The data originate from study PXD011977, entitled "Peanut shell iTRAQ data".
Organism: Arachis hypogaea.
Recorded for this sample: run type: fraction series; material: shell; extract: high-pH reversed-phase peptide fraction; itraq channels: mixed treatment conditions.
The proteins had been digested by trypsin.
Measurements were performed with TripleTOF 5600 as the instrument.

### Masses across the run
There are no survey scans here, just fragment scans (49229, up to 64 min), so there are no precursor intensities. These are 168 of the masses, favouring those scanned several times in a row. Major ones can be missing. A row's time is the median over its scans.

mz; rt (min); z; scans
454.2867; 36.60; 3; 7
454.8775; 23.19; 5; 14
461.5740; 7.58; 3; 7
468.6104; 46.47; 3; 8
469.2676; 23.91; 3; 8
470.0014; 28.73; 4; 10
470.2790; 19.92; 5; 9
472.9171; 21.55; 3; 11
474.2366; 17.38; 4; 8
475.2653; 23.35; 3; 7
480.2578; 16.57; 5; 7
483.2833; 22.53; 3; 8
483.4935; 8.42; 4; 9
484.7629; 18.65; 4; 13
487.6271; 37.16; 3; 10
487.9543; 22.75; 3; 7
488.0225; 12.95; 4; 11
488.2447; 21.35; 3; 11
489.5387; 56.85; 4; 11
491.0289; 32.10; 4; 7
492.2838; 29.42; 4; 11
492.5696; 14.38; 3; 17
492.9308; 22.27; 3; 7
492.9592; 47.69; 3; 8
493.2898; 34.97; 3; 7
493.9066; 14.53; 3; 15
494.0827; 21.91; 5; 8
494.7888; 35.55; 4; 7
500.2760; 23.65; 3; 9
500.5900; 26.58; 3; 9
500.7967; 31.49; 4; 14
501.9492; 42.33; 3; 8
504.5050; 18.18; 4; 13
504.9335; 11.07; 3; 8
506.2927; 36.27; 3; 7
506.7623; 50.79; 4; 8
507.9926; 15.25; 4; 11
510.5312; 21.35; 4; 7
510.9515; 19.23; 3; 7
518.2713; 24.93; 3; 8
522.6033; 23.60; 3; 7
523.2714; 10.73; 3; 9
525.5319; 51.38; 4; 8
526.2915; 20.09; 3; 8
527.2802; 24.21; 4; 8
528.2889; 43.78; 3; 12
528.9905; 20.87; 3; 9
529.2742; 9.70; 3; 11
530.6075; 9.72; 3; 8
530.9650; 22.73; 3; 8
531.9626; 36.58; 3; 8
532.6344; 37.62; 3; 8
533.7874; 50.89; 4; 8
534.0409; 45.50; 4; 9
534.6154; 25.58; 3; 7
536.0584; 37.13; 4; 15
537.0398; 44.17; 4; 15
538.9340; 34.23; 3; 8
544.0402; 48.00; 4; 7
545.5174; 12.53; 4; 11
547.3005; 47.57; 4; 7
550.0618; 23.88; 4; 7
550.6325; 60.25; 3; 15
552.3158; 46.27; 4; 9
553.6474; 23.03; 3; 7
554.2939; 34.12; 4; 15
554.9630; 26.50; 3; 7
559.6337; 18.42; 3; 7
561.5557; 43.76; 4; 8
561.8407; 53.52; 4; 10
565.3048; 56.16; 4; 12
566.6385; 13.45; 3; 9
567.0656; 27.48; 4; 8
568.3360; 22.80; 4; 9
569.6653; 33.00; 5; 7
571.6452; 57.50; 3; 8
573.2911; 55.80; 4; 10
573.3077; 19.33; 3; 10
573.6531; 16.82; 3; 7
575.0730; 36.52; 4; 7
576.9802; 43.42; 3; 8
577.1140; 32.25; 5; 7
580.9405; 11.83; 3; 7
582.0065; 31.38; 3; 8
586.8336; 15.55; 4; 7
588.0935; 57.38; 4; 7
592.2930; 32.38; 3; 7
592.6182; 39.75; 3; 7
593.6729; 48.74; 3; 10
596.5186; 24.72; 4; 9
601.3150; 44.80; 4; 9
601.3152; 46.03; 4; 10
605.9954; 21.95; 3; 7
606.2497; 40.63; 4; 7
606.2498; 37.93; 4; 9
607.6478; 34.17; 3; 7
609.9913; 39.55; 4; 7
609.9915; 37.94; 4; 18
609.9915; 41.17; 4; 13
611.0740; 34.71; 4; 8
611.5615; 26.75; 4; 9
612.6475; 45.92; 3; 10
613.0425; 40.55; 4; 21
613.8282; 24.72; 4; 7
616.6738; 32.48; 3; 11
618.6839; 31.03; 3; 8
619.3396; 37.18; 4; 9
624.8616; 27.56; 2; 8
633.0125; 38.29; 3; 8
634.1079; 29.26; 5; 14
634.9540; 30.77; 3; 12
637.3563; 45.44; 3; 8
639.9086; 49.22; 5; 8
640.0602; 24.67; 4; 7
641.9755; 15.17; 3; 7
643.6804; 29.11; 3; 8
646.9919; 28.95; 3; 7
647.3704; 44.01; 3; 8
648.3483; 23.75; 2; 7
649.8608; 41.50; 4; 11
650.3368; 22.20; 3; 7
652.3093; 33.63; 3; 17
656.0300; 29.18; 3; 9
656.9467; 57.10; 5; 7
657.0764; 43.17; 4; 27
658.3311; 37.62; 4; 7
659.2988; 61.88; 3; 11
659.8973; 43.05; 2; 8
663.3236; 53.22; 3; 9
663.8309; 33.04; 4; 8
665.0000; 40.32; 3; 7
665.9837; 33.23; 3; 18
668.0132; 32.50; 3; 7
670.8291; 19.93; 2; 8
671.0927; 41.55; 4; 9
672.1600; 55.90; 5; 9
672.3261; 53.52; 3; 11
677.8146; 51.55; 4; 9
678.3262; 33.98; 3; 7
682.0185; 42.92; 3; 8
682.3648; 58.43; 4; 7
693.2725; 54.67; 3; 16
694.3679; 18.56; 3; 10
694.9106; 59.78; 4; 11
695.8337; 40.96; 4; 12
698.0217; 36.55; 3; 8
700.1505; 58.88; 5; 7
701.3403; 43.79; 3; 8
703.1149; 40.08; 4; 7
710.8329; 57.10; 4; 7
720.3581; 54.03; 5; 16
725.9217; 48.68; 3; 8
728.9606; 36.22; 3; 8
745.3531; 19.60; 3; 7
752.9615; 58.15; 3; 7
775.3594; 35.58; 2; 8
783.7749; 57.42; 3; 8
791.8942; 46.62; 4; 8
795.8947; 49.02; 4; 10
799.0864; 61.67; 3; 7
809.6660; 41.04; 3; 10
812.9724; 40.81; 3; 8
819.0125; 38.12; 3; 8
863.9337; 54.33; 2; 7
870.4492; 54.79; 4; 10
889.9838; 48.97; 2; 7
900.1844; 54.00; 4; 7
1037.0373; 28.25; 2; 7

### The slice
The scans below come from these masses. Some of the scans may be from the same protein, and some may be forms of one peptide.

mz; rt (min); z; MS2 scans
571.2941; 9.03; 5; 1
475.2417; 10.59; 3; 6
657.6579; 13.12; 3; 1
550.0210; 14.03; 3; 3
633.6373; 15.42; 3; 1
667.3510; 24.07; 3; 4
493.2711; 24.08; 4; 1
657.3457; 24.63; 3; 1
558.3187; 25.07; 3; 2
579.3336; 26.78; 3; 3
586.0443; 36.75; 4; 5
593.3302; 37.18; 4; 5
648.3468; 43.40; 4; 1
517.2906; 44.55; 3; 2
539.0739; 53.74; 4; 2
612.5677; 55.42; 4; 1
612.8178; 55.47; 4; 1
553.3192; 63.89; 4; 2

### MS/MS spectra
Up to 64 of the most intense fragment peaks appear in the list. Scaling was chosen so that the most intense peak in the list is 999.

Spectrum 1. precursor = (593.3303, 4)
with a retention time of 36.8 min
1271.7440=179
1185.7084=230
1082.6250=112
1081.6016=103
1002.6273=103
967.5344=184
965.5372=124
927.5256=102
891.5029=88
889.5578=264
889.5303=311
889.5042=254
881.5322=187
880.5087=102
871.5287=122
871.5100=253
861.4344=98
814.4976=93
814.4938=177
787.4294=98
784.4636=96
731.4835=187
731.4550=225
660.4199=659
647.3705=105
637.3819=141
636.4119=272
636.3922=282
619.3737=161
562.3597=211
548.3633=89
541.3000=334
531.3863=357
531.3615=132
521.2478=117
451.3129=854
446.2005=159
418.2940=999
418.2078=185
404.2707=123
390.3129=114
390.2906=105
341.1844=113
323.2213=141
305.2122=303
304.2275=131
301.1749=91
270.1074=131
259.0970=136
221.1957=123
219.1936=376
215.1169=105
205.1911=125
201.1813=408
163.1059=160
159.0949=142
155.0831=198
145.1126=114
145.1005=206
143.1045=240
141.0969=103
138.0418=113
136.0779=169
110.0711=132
Peak assignments: 155.0831 internal PG, 305.2122 whole tag, 341.1844 internal VPGS, 390.3129 a1, 418.2940 b1, 446.2005 internal PGSGF, 451.3129 y1, 531.3863 b2, 541.3000 y8^2+, 562.3597 y2-NH3, 619.3737 y3-NH3, 636.3922 y3, 660.4199 b3, 731.4550 b4, 814.4976 b5-H2O, 871.5100 b6-H2O, 889.5303 b6, 927.5256 y6, 967.5344 y7-NH3, 1002.6273 b7, 1081.6016 y8, 1271.7440 b10-H2O
Rank 1: (itraq8)-LLEATGISTVPGSGFGQK(itraq8) (0.99)

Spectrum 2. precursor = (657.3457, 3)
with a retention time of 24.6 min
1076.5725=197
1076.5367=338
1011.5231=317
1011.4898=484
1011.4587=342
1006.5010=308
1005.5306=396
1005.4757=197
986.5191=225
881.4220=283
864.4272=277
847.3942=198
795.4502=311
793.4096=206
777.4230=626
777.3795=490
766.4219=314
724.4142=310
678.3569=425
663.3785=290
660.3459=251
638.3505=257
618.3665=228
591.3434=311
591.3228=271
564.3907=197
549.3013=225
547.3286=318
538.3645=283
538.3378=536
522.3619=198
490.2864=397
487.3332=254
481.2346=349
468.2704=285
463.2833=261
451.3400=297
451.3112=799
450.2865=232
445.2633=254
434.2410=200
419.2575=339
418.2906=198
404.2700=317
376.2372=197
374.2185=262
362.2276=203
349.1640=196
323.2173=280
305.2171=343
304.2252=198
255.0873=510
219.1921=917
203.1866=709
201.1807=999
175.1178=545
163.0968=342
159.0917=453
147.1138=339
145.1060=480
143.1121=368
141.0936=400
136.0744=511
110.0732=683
Peak assignments: 159.0917 W immonium, 445.2633 b2-H2O, 451.3112 y1, 463.2833 b2, 538.3378 y2, 591.3434 b3, 724.4142 y3, 777.4230 b5, 795.4502 y4, 1005.5306 b7, 1076.5367 b8
Rank 1: (itraq8)-SAQADIDAVAWSK(itraq8) (0.99)

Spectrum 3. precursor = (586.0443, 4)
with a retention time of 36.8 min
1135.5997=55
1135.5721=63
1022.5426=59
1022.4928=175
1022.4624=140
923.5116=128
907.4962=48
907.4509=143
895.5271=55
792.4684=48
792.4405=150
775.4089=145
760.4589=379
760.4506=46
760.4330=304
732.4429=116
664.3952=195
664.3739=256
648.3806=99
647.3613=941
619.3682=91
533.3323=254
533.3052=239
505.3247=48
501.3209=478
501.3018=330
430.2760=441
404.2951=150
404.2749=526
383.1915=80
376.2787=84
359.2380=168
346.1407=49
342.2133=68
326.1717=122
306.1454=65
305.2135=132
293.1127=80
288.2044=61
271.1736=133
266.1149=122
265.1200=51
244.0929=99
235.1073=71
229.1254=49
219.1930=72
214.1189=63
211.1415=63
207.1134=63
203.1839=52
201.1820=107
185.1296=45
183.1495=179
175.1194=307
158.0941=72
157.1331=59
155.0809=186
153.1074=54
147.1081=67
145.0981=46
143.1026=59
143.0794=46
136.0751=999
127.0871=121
Peak assignments: 127.0871 internal GP-CO, 136.0751 Y immonium, 143.0794 internal AA, 155.0809 internal GP, 157.1331 internal AI-CO, 158.0941 y1-NH3, 175.1194 y1, 183.1495 internal PL-CO, 185.1296 internal AI, 207.1134 internal YA-CO, 211.1415 internal PL, 214.1189 internal AAA, 235.1073 internal YA, 244.0929 internal EN, 265.1200 internal YE-CO, 271.1736 y2-NH3, 288.2044 y2, 293.1127 internal YE, 305.2135 whole tag, 306.1454 internal YAA, 326.1717 internal PLD, 342.2133 y3-NH3, 359.2380 y3, 376.2787 a1, 383.1915 internal GPLD, 404.2749 b1, 430.2760 y4, 501.3209 y5, 505.3247 a2, 533.3323 b2, 619.3682 a3, 647.3613 b3, 664.3739 y6, 760.4506 b4, 775.4089 y7-NH3, 792.4405 y7, 895.5271 a5, 907.4509 y8, 923.5116 b5, 1022.4928 y9, 1135.5721 y10
Rank 1: (itraq8)-VENLYEGPLDDQYAAAIR (0.99)

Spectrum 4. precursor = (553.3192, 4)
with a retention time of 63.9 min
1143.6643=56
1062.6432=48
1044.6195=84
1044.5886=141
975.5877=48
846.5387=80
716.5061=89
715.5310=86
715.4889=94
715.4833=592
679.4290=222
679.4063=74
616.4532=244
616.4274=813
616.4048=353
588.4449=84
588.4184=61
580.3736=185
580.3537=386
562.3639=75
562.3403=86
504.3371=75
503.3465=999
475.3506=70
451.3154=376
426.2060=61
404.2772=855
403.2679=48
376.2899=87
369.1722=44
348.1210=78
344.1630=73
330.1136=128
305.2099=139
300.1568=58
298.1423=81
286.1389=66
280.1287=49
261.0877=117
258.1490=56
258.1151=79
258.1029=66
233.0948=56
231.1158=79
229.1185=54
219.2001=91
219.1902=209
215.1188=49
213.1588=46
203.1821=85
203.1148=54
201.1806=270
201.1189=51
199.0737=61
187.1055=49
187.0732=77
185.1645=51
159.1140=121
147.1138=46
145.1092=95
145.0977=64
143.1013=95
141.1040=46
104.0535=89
Peak assignments: 104.0535 M immonium, 159.1140 internal SV-CO, 185.1645 internal VL-CO, 187.0732 internal AD, 187.1055 internal SV, 201.1189 internal VE-CO, 213.1588 internal VL, 229.1185 internal VE, 231.1158 internal VM, 233.0948 internal ME-CO, 258.1029 internal ADA, 261.0877 internal ME, 286.1389 internal VAD, 300.1568 internal DAL, 305.2099 whole tag, 330.1136 internal MES-H2O, 348.1210 internal MES, 376.2899 a1, 404.2772 b1, 451.3154 y1, 475.3506 a2, 503.3465 b2, 562.3403 y2-H2O, 580.3537 y2, 588.4449 a3, 616.4274 b3, 679.4290 y3, 715.4889 b4, 846.5387 b5, 975.5877 b6, 1044.6195 b7-H2O, 1143.6643 b8-H2O
Rank 1: (itraq8)-VVLVMESVADALVEK(itraq8) (0.99)

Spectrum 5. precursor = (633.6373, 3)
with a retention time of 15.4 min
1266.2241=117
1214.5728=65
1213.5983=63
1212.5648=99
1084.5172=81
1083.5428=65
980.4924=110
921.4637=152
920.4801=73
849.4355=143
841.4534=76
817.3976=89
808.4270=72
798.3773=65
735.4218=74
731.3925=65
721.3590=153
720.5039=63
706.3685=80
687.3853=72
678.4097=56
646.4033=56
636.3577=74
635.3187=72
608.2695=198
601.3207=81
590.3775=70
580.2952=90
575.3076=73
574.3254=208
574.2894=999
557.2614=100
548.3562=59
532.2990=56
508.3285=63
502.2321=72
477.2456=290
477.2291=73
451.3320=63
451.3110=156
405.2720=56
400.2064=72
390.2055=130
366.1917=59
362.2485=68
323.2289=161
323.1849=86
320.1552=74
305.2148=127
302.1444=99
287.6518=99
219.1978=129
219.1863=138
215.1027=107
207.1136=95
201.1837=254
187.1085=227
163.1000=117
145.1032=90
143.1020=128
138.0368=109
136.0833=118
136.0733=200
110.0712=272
Peak assignments: 110.0712 H immonium, 136.0733 Y immonium, 187.1085 a2, 215.1027 b2, 287.6518 y6^2+, 302.1444 y3-NH3, 390.2055 y4, 400.2064 y8-NH3^2+, 477.2291 internal AYEI, 477.2456 y5, 557.2614 y6-NH3, 574.2894 y6, 608.2695 b6, 687.3853 y7, 706.3685 y13-NH3^2+, 721.3590 b7, 798.3773 y15-H2O^2+, 849.4355 b8, 920.4801 b9, 1083.5428 b10, 1212.5648 b11
Rank 1: DVANAHIQAYEIPSASGR (0.99)

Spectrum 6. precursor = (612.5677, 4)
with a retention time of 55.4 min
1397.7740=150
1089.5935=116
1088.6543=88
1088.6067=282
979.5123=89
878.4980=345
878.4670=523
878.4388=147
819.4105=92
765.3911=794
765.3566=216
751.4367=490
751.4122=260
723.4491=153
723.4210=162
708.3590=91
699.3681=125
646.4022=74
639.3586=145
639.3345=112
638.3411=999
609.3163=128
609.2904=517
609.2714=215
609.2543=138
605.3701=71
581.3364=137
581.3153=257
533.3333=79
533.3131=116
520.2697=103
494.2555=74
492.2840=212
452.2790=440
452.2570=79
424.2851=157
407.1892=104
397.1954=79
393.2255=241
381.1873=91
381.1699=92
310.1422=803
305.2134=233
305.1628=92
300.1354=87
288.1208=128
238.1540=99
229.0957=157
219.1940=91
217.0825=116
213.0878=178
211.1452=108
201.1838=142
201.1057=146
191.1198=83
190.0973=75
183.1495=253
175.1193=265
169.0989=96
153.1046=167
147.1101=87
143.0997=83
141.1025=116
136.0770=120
Peak assignments: 141.1025 internal AP-CO, 169.0989 internal AP, 175.1193 y1, 183.1495 internal IP-CO, 201.1057 internal PM-CO, 211.1452 internal IP, 213.0878 internal PD, 217.0825 internal SE, 229.0957 internal PM, 288.1208 internal SEA, 300.1354 internal PMA, 305.1628 y5^2+, 305.2134 whole tag, 310.1422 internal PPD, 381.1699 internal APPD, 393.2255 y3, 407.1892 internal PPDP, 424.2851 a1, 452.2790 b1, 520.2697 internal PPDPI, 581.3153 b2, 609.2714 internal PMAPPD, 609.2904 y5, 638.3411 b3, 639.3345 b3 iso1, 699.3681 y13^2+, 708.3590 y6, 723.4210 a4, 751.4367 b4, 765.3911 y7, 878.4670 y8, 979.5123 b6, 1088.6067 y10, 1089.5935 y10 iso1, 1397.7740 y13
Rank 1: (itraq8)-FEGIPMAPPDPILGVSEAFR (0.99)

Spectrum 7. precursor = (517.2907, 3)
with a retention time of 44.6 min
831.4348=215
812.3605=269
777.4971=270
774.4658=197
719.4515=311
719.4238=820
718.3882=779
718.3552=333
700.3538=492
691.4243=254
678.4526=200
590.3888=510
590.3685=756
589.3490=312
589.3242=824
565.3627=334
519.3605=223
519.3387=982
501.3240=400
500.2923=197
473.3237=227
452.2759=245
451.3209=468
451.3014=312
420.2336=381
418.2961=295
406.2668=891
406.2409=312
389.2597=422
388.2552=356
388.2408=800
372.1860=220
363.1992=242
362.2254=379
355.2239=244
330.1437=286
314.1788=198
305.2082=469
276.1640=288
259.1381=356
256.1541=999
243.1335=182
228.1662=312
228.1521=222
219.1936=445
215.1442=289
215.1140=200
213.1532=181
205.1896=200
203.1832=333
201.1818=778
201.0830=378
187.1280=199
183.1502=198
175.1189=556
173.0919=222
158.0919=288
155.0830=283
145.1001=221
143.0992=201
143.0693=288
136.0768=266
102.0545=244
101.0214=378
Peak assignments: 102.0545 E immonium, 158.0919 y1-NH3, 175.1189 y1, 259.1381 y2-NH3, 276.1640 y2, 305.2082 whole tag, 389.2597 y3, 406.2668 b1, 500.2923 y4-H2O, 501.3240 b2-H2O, 519.3387 b2, 589.3242 y5, 590.3888 b3, 691.4243 a4, 700.3538 y6-H2O, 718.3882 y6, 719.4238 b4, 831.4348 y7
Rank 1: (itraq8)-TIAELEAELTR (0.99)

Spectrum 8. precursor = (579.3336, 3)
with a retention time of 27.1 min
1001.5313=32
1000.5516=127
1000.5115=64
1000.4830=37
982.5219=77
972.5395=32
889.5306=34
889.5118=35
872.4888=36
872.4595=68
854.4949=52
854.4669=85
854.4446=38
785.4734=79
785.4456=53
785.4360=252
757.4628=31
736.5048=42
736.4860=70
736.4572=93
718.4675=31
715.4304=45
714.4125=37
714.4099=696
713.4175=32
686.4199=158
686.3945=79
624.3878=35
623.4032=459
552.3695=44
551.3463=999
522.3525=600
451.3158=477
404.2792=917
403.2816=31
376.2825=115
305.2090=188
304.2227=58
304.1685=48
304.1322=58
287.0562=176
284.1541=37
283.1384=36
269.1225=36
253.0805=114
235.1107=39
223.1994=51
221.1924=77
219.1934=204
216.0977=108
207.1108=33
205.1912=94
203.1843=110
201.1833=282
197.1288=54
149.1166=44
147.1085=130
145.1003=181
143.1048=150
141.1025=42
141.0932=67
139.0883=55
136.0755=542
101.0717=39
Peak assignments: 101.0717 Q immonium, 136.0755 Y immonium, 207.1108 internal YA-CO, 216.0977 internal SQ, 235.1107 internal YA, 305.2090 whole tag, 376.2825 a1, 404.2792 b1, 451.3158 y1, 522.3525 y2, 551.3463 b2, 623.4032 y3, 686.4199 a3, 714.4125 b3, 718.4675 y4-H2O, 736.4860 y4, 757.4628 a4, 785.4456 b4, 854.4669 b5-H2O, 872.4888 b5, 972.5395 a6, 982.5219 b6-H2O, 1000.5516 b6
Rank 1: (itraq8)-VFYASQLTAK(itraq8) (0.99)

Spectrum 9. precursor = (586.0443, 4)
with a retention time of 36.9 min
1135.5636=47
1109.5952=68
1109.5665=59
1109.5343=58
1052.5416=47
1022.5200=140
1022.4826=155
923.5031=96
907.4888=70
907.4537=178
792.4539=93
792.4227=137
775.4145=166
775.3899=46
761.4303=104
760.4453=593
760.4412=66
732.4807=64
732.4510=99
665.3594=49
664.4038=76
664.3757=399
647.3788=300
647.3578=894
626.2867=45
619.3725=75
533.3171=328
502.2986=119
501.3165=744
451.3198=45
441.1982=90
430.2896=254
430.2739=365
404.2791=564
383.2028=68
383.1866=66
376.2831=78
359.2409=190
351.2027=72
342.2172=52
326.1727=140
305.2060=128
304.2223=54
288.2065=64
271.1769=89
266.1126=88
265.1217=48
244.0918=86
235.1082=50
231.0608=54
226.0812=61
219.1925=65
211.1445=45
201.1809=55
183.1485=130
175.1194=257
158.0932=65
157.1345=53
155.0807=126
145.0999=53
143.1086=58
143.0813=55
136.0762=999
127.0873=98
Same precursor as scan 3 and at about the same time. Shared peaks include scan 3's y3, y4, y5, y6, y7, y8, y9 and y10.
Peak assignments: 127.0873 internal GP-CO, 136.0762 Y immonium, 143.0813 internal AA, 155.0807 internal GP, 158.0932 y1-NH3, 175.1194 y1, 183.1485 internal PL-CO, 211.1445 internal PL, 226.0812 internal EN-H2O, 231.0608 internal DD, 235.1082 internal YA, 244.0918 internal EN, 271.1769 y2-NH3, 288.2065 y2, 305.2060 whole tag, 326.1727 internal PLD, 342.2172 y3-NH3, 359.2409 y3, 376.2831 a1, 383.1866 internal GPLD, 404.2791 b1, 430.2739 y4, 441.1982 internal PLDD, 501.3165 y5, 533.3171 b2, 619.3725 a3, 647.3578 b3, 664.3757 y6, 732.4510 a4, 760.4453 b4, 775.4145 y7-NH3, 792.4227 y7, 907.4537 y8, 923.5031 b5, 1022.4826 y9, 1052.5416 b6, 1109.5665 b7, 1135.5636 y10
Rank 1: (itraq8)-VENLYEGPLDDQYAAAIR (0.99)

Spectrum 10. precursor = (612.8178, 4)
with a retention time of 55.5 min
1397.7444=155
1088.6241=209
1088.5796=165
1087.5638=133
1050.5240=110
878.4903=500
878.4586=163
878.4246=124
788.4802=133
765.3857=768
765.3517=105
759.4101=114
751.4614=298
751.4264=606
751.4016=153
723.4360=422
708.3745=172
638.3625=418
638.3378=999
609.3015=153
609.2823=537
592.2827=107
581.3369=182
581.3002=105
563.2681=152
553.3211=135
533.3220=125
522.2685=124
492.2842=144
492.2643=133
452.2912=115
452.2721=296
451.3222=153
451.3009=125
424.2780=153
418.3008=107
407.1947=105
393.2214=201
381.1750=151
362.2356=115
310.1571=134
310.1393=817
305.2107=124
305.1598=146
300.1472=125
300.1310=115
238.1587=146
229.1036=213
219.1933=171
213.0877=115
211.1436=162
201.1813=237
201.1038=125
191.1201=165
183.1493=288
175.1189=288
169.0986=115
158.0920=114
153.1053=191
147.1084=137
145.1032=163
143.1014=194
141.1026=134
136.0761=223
Peak assignments: 158.0920 y1-NH3, 175.1189 y1, 305.1598 y5^2+, 305.2107 whole tag, 310.1393 internal PPD, 381.1750 internal APPD, 393.2214 y3, 407.1947 internal PPDP, 424.2780 a1, 452.2721 b1, 522.2685 y4, 553.3211 a2, 581.3369 b2, 592.2827 y5-NH3, 609.3015 y5, 638.3378 b3, 708.3745 y6, 723.4360 a4, 751.4264 b4, 765.3857 y7, 878.4586 y8, 1050.5240 b7, 1088.6241 y10, 1397.7444 y13
Rank 1: (itraq8)-FEGIPMAPPDPILGVSEAFR via the M+1 peak (0.99)

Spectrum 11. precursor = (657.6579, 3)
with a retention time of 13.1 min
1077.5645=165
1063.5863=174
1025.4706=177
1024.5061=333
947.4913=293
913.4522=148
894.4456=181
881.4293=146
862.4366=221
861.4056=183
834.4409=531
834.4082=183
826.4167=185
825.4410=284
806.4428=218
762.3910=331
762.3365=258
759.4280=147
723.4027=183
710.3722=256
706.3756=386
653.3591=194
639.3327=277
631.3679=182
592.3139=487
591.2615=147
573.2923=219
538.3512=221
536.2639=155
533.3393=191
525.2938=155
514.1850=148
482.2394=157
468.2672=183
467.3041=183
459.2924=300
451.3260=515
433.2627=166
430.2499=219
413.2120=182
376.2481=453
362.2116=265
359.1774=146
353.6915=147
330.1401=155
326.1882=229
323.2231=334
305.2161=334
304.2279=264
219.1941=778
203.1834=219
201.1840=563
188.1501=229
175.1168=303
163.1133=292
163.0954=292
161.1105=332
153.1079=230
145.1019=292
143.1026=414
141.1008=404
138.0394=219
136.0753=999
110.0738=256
Peak assignments: 136.0753 Y immonium, 175.1168 y1, 326.1882 y3-NH3, 376.2481 b1, 413.2120 y4-NH3, 430.2499 y4, 459.2924 b2-H2O, 592.3139 b3, 706.3756 b4, 762.3365 y7, 834.4409 b5, 861.4056 y8, 947.4913 b6, 1024.5061 y9
Rank 1: (itraq8)-ATDNQLYVATC(cam)SPAR (0.99)

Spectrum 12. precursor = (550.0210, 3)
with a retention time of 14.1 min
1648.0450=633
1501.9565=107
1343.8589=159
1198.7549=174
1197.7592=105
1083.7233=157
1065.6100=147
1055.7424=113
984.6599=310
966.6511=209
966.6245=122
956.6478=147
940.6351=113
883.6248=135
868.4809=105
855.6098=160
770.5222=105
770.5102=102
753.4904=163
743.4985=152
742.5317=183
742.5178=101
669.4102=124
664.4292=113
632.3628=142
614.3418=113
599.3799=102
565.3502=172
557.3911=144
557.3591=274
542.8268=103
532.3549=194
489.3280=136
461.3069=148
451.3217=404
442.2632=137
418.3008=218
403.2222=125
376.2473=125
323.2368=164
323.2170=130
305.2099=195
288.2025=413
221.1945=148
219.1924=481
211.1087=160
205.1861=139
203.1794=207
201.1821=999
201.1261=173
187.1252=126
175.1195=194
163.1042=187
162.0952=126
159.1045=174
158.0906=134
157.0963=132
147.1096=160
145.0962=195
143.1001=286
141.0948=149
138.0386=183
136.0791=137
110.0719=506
Peak assignments: 305.2099 whole tag, 418.3008 b1, 451.3217 y1, 489.3280 y6^2+, 557.3591 b2-NH3, 565.3502 y2, 599.3799 b8^2+, 664.4292 y3, 742.5317 a4, 753.4904 b4-NH3, 770.5222 b4, 855.6098 a5, 883.6248 b5, 956.6478 a6, 966.6511 b6-H2O, 984.6599 b6, 1055.7424 a7, 1083.7233 b7, 1197.7592 b8
Rank 1: (itraq8)-IRPVLTVNK(itraq8) (0.99)

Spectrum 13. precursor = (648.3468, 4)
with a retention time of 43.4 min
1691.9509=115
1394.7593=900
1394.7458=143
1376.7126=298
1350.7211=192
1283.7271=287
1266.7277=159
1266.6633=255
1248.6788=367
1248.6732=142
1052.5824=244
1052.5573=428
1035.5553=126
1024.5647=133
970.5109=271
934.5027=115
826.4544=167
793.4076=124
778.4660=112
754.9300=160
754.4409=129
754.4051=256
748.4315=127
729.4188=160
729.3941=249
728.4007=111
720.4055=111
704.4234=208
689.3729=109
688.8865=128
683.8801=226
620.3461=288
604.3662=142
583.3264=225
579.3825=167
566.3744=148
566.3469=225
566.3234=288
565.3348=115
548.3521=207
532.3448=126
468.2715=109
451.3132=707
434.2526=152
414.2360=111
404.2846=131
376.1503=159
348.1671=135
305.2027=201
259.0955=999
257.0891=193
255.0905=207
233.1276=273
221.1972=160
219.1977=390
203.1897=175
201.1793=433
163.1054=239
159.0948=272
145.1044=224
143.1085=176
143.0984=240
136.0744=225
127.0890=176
Peak assignments: 136.0744 Y immonium, 376.1503 internal PYD, 451.3132 y1, 548.3521 y2-H2O, 566.3469 y2, 583.3264 b7^2+, 620.3461 b3, 688.8865 b9-H2O^2+, 689.3729 b9-NH3^2+, 729.4188 y3, 754.4409 b10^2+, 754.9300 b10^2+ iso1, 826.4544 y4, 970.5109 y6, 1024.5647 a6, 1035.5553 b6-NH3, 1052.5573 b6, 1248.6788 b8-H2O, 1266.7277 b8, 1376.7126 b9-H2O, 1394.7593 b9
Rank 1: (itraq8)-SLDRFELTQLLSGPYDK(itraq8) (0.99)

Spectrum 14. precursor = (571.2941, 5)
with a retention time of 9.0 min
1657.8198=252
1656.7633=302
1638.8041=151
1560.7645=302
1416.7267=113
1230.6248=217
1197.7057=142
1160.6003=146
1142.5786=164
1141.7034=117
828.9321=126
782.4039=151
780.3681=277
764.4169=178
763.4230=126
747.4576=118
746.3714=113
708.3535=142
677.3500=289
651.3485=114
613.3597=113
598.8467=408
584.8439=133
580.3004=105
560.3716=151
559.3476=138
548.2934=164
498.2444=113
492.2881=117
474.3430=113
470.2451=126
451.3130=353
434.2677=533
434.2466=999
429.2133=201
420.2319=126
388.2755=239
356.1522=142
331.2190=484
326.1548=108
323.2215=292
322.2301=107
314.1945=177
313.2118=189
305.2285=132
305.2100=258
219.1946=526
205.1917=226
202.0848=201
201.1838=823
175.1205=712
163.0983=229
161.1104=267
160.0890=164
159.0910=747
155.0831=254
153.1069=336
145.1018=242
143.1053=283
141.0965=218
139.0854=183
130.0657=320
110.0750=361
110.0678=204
Peak assignments: 159.0910 W immonium, 175.1205 y1, 202.0848 internal GSG, 305.2100 whole tag, 313.2118 y2-H2O, 314.1945 y2-NH3, 331.2190 y2, 356.1522 internal PGSGG, 429.2133 y3-NH3, 434.2466 b1, 559.3476 y4, 580.3004 y10^2+, 598.8467 b5^2+, 613.3597 y5-NH3, 651.3485 y12^2+, 677.3500 b3, 708.3535 y14^2+, 746.3714 b4-H2O, 764.4169 b4, 780.3681 y16^2+, 828.9321 y17^2+, 1142.5786 y10-NH3, 1230.6248 y11, 1638.8041 y17-H2O, 1656.7633 y17
Rank 1: (itraq8)-EWGSK(itraq8)PGSGGAASAQNEAIDRR (0.99)

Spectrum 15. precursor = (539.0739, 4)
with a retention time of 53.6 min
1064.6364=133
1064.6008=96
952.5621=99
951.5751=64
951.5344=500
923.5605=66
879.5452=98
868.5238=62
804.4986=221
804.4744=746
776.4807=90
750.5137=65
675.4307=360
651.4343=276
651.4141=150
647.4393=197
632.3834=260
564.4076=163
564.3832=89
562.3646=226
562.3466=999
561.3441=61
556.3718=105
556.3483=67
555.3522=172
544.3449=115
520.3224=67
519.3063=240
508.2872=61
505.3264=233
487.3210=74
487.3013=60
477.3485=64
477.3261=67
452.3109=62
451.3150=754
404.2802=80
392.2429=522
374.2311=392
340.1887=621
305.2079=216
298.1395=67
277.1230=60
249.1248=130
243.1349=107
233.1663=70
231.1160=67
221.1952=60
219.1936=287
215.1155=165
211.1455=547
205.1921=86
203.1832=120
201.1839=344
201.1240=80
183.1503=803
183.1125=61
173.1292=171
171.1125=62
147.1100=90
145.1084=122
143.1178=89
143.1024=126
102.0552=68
Peak assignments: 102.0552 E immonium, 305.2079 whole tag, 340.1887 internal PLE, 392.2429 b1, 451.3150 y1, 452.3109 y1 iso1, 477.3261 a2, 487.3210 b2-H2O, 505.3264 b2, 544.3449 b3-H2O, 562.3466 b3, 564.4076 y2, 647.4393 a4, 651.4343 y3, 675.4307 b4, 750.5137 y4, 776.4807 a5, 804.4744 b5, 879.5452 y5, 951.5344 b6, 1064.6364 b7
Rank 1: (itraq8)-SLGIEFIPLEVSLK(itraq8) (0.50) / (itraq8)-SLGLEFIPLEVSLK(itraq8) (0.50)
The sequence fits with Ile and with Leu.

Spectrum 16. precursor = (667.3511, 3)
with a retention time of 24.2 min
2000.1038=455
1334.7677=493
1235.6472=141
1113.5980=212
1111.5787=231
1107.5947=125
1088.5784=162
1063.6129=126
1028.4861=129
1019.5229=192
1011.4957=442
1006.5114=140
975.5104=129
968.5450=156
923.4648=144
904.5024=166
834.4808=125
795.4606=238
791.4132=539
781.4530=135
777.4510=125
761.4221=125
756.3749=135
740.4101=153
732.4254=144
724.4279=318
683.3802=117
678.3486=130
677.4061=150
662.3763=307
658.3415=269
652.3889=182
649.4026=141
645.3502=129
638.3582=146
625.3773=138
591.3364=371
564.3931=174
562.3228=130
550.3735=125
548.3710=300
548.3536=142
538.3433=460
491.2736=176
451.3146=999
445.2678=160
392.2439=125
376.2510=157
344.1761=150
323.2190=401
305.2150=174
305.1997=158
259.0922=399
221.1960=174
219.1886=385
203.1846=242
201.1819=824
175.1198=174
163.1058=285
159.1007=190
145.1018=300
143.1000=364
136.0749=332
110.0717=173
Peak assignments: 305.2150 whole tag, 392.2439 b1, 445.2678 b2-H2O, 451.3146 y1, 491.2736 y6^2+, 538.3433 y2, 591.3364 b3, 645.3502 b4-NH3, 662.3763 b4, 724.4279 y3, 777.4510 y4-H2O, 791.4132 b5, 795.4606 y4, 904.5024 b6, 1019.5229 b7, 1088.5784 b8-H2O
Rank 1: (itraq8)-SAQAEIDSVAWSK(itraq8) (0.99)

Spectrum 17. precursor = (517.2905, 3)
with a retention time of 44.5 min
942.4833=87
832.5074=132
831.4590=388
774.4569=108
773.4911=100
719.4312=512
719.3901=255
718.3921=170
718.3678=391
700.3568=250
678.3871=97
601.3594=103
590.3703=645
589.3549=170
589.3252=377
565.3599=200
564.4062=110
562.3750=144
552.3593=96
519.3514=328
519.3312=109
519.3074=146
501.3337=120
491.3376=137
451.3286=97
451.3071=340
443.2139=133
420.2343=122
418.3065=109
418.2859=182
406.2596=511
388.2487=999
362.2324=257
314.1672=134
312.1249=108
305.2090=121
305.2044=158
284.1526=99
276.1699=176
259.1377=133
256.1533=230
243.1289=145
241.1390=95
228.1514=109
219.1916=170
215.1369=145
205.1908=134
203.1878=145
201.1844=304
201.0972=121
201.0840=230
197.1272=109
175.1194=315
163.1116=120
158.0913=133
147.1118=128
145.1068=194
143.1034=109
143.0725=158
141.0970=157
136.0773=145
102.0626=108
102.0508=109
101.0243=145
The same precursor as scan 7 and at about the same time. The peaks in common include scan 7's b1, b2, b4, y1, y2 and y5.
Peak assignments: 158.0913 y1-NH3, 175.1194 y1, 259.1377 y2-NH3, 276.1699 y2, 305.2090 whole tag, 314.1672 internal IAE, 406.2596 b1, 443.2139 internal AELE, 491.3376 a2, 501.3337 b2-H2O, 519.3514 b2, 562.3750 a3, 589.3252 y5, 590.3703 b3, 700.3568 y6-H2O, 718.3678 y6, 719.4312 b4, 831.4590 y7, 832.5074 b5, 942.4833 y8-H2O
Rank 1: (itraq8)-TIAELEAELTR (0.99)

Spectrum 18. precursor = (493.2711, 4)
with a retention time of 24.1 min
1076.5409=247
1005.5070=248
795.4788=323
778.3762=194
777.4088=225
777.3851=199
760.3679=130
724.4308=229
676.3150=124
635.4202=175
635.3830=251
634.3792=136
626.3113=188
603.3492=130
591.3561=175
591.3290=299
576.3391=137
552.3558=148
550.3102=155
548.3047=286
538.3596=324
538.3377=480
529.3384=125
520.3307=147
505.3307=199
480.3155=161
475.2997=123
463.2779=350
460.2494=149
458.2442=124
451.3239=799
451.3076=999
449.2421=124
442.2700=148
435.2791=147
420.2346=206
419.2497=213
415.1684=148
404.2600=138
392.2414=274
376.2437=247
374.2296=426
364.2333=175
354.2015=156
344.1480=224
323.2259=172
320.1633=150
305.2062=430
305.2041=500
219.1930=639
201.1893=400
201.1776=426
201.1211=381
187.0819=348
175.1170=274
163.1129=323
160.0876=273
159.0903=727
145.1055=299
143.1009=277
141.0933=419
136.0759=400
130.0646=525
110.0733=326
The same neutral mass as scan 2, at another charge. Recurring here: scan 2's b2, b3, b5, b8 and y3.
Peak assignments: 159.0903 W immonium, 305.2062 whole tag, 344.1480 internal DID, 354.2015 y3-NH3^2+, 392.2414 b1, 435.2791 a2, 451.3239 y1, 463.2779 b2, 520.3307 y2-H2O, 538.3596 y2, 591.3290 b3, 724.4308 y3, 760.3679 b5-NH3, 777.4088 b5, 795.4788 y4, 1005.5070 b7, 1076.5409 b8
Rank 1: (itraq8)-SAQADIDAVAWSK(itraq8) (0.99)

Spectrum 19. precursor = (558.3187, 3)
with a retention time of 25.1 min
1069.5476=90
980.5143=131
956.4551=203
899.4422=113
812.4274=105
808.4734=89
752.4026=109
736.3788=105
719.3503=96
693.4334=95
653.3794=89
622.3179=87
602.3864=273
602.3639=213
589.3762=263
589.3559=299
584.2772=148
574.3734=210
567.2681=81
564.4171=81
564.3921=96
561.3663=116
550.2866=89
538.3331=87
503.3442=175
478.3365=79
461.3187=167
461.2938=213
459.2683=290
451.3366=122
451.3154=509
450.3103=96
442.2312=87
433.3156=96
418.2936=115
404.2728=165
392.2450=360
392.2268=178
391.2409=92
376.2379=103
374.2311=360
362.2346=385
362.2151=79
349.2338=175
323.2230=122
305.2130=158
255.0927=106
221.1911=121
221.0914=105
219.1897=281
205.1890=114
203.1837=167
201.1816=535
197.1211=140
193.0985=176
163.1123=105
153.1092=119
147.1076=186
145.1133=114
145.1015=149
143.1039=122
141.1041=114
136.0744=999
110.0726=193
Peak assignments: 136.0744 Y immonium, 305.2130 whole tag, 362.2346 b1, 433.3156 a2, 451.3154 y1, 461.2938 b2, 561.3663 a3, 564.3921 y2, 589.3559 b3, 693.4334 y3, 752.4026 b4, 808.4734 y4, 980.5143 b6
Rank 1: (itraq8)-GVQYLN(deam)EIK(itraq8) (0.98)

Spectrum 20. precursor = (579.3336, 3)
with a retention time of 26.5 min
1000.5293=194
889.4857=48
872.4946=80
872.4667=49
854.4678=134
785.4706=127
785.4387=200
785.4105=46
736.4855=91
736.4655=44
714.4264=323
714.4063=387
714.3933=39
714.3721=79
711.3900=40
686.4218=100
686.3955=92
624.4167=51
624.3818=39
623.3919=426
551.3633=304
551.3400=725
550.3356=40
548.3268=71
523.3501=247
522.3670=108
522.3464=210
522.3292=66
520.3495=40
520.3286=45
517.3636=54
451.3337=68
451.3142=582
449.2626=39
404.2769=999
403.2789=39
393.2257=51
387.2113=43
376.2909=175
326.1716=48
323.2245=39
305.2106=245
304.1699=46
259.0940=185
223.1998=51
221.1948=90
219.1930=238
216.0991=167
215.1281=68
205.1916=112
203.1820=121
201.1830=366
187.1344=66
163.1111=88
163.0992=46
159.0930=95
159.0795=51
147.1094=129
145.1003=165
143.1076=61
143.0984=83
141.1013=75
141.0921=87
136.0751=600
Same precursor as scan 8. Shared peaks include scan 8's b3, b4, b5, b6, y1, y2, y3 and y4.
Peak assignments: 136.0751 Y immonium, 216.0991 internal SQ, 305.2106 whole tag, 376.2909 a1, 404.2769 b1, 451.3142 y1, 522.3464 y2, 523.3501 a2, 551.3400 b2, 623.3919 y3, 686.4218 a3, 714.4063 b3, 736.4855 y4, 785.4387 b4, 854.4678 b5-H2O, 872.4946 b5, 1000.5293 b6
Rank 1: (itraq8)-VFYASQLTAK(itraq8) (0.99)

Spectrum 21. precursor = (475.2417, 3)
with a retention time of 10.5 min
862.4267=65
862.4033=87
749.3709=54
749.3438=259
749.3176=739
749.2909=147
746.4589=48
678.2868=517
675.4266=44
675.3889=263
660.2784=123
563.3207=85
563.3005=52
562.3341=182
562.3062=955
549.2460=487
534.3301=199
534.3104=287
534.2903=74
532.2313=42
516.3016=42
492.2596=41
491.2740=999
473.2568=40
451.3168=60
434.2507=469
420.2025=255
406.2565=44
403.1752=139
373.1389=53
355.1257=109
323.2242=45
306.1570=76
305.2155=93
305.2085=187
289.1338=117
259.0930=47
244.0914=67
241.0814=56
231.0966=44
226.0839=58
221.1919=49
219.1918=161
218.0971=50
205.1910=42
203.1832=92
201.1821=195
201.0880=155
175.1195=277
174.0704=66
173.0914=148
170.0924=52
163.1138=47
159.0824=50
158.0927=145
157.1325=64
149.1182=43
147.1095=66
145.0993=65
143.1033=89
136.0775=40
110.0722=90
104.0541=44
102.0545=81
Peak assignments: 102.0545 E immonium, 104.0541 M immonium, 158.0927 y1-NH3, 173.0914 internal AE-CO, 175.1195 y1, 201.0880 internal AE, 226.0839 internal EN-H2O, 231.0966 internal EE-CO, 241.0814 internal EE-H2O, 244.0914 internal EN, 259.0930 internal EE, 289.1338 y2-NH3, 305.2085 whole tag, 306.1570 y2, 355.1257 internal EEN-H2O, 373.1389 internal EEN, 403.1752 y3-NH3, 406.2565 a1, 420.2025 y3, 434.2507 b1, 473.2568 b2-H2O, 491.2740 b2, 532.2313 y4-NH3, 534.3104 a3, 549.2460 y4, 562.3062 b3, 563.3005 b3 iso1, 660.2784 y5-H2O, 675.3889 b4, 678.2868 y5, 749.3176 y6, 862.4033 y7
Rank 1: (itraq8)-EGALAEENMR (0.99)

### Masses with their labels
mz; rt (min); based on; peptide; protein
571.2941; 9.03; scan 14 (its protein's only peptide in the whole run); (itraq8)-EWGSK(itraq8)PGSGGAASAQNEAIDRR; Matrin-type domain-containing protein (A0A445B1Y4) (rests on one peptide)
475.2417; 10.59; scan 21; (itraq8)-EGALAEENMR; Tr-type G domain-containing protein (A0A444Y212)
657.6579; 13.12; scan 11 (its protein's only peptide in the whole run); (itraq8)-ATDNQLYVATC(cam)SPAR; CN hydrolase domain-containing protein (A0A444X977) (rests on one peptide)
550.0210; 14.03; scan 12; (itraq8)-IRPVLTVNK(itraq8); Tr-type G domain-containing protein (A0A444Y212)
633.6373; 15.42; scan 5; DVANAHIQAYEIPSASGR; NAD-dependent epimerase/dehydratase domain-containing protein (A0A445A1J4)
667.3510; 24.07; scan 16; (itraq8)-SAQAEIDSVAWSK(itraq8); a variant or close relative of Dynamin-type G domain-containing protein (A0A445DUF4)
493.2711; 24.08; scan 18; (itraq8)-SAQADIDAVAWSK(itraq8); Dynamin-type G domain-containing protein (A0A445DUF4)
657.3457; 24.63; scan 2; (itraq8)-SAQADIDAVAWSK(itraq8); Dynamin-type G domain-containing protein (A0A445DUF4)
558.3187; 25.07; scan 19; (itraq8)-GVQYLN(deam)EIK(itraq8); Tr-type G domain-containing protein (A0A444Y212)
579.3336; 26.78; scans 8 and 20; (itraq8)-VFYASQLTAK(itraq8); Tr-type G domain-containing protein (A0A444Y212)
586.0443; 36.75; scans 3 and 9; (itraq8)-VENLYEGPLDDQYAAAIR; Tr-type G domain-containing protein (A0A444Y212)
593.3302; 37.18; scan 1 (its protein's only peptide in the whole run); (itraq8)-LLEATGISTVPGSGFGQK(itraq8); Aminotransferase class I/classII large domain-containing protein (A0A444Z767) (rests on one peptide)
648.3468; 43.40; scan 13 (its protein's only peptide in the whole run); (itraq8)-SLDRFELTQLLSGPYDK(itraq8); Prokaryotic-type class I peptide chain release factors domain-containing protein (A0A445DCM6) (rests on one peptide)
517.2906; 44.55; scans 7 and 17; (itraq8)-TIAELEAELTR; Dynamin-type G domain-containing protein (A0A445DUF4)
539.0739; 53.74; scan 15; (itraq8)-SLGIEFIPLEVSLK(itraq8) (I or L uncertain); NAD-dependent epimerase/dehydratase domain-containing protein (A0A445A1J4)
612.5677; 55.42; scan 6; (itraq8)-FEGIPMAPPDPILGVSEAFR; Aspartate aminotransferase (A0A444YV53)
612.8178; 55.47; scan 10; (itraq8)-FEGIPMAPPDPILGVSEAFR via the M+1 peak; Aspartate aminotransferase (A0A444YV53)
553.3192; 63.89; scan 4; (itraq8)-VVLVMESVADALVEK(itraq8); NADP-dependent glyceraldehyde-3-phosphate dehydrogenase (A0A445ENB5)

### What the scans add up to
- Scans 2, 7, 16, 17 and 18: 3 peptides of Dynamin-type G domain-containing protein (Ahy_A03g012897, A0A445DUF4) or of its close relatives.
- Scans 3, 8, 9, 12, 19, 20 and 21: 5 peptides of Tr-type G domain-containing protein (Ahy_B08g091358, A0A444Y212). These scans cover residues 280-288, 480-497, 782-790, 803-812 and 842-851 of its 972 residues.
- Scans 5 and 15: 2 peptides of NAD-dependent epimerase/dehydratase domain-containing protein (Ahy_B03g065406, A0A445A1J4). These scans cover residues 232-249 and 298-311 of its 325 residues.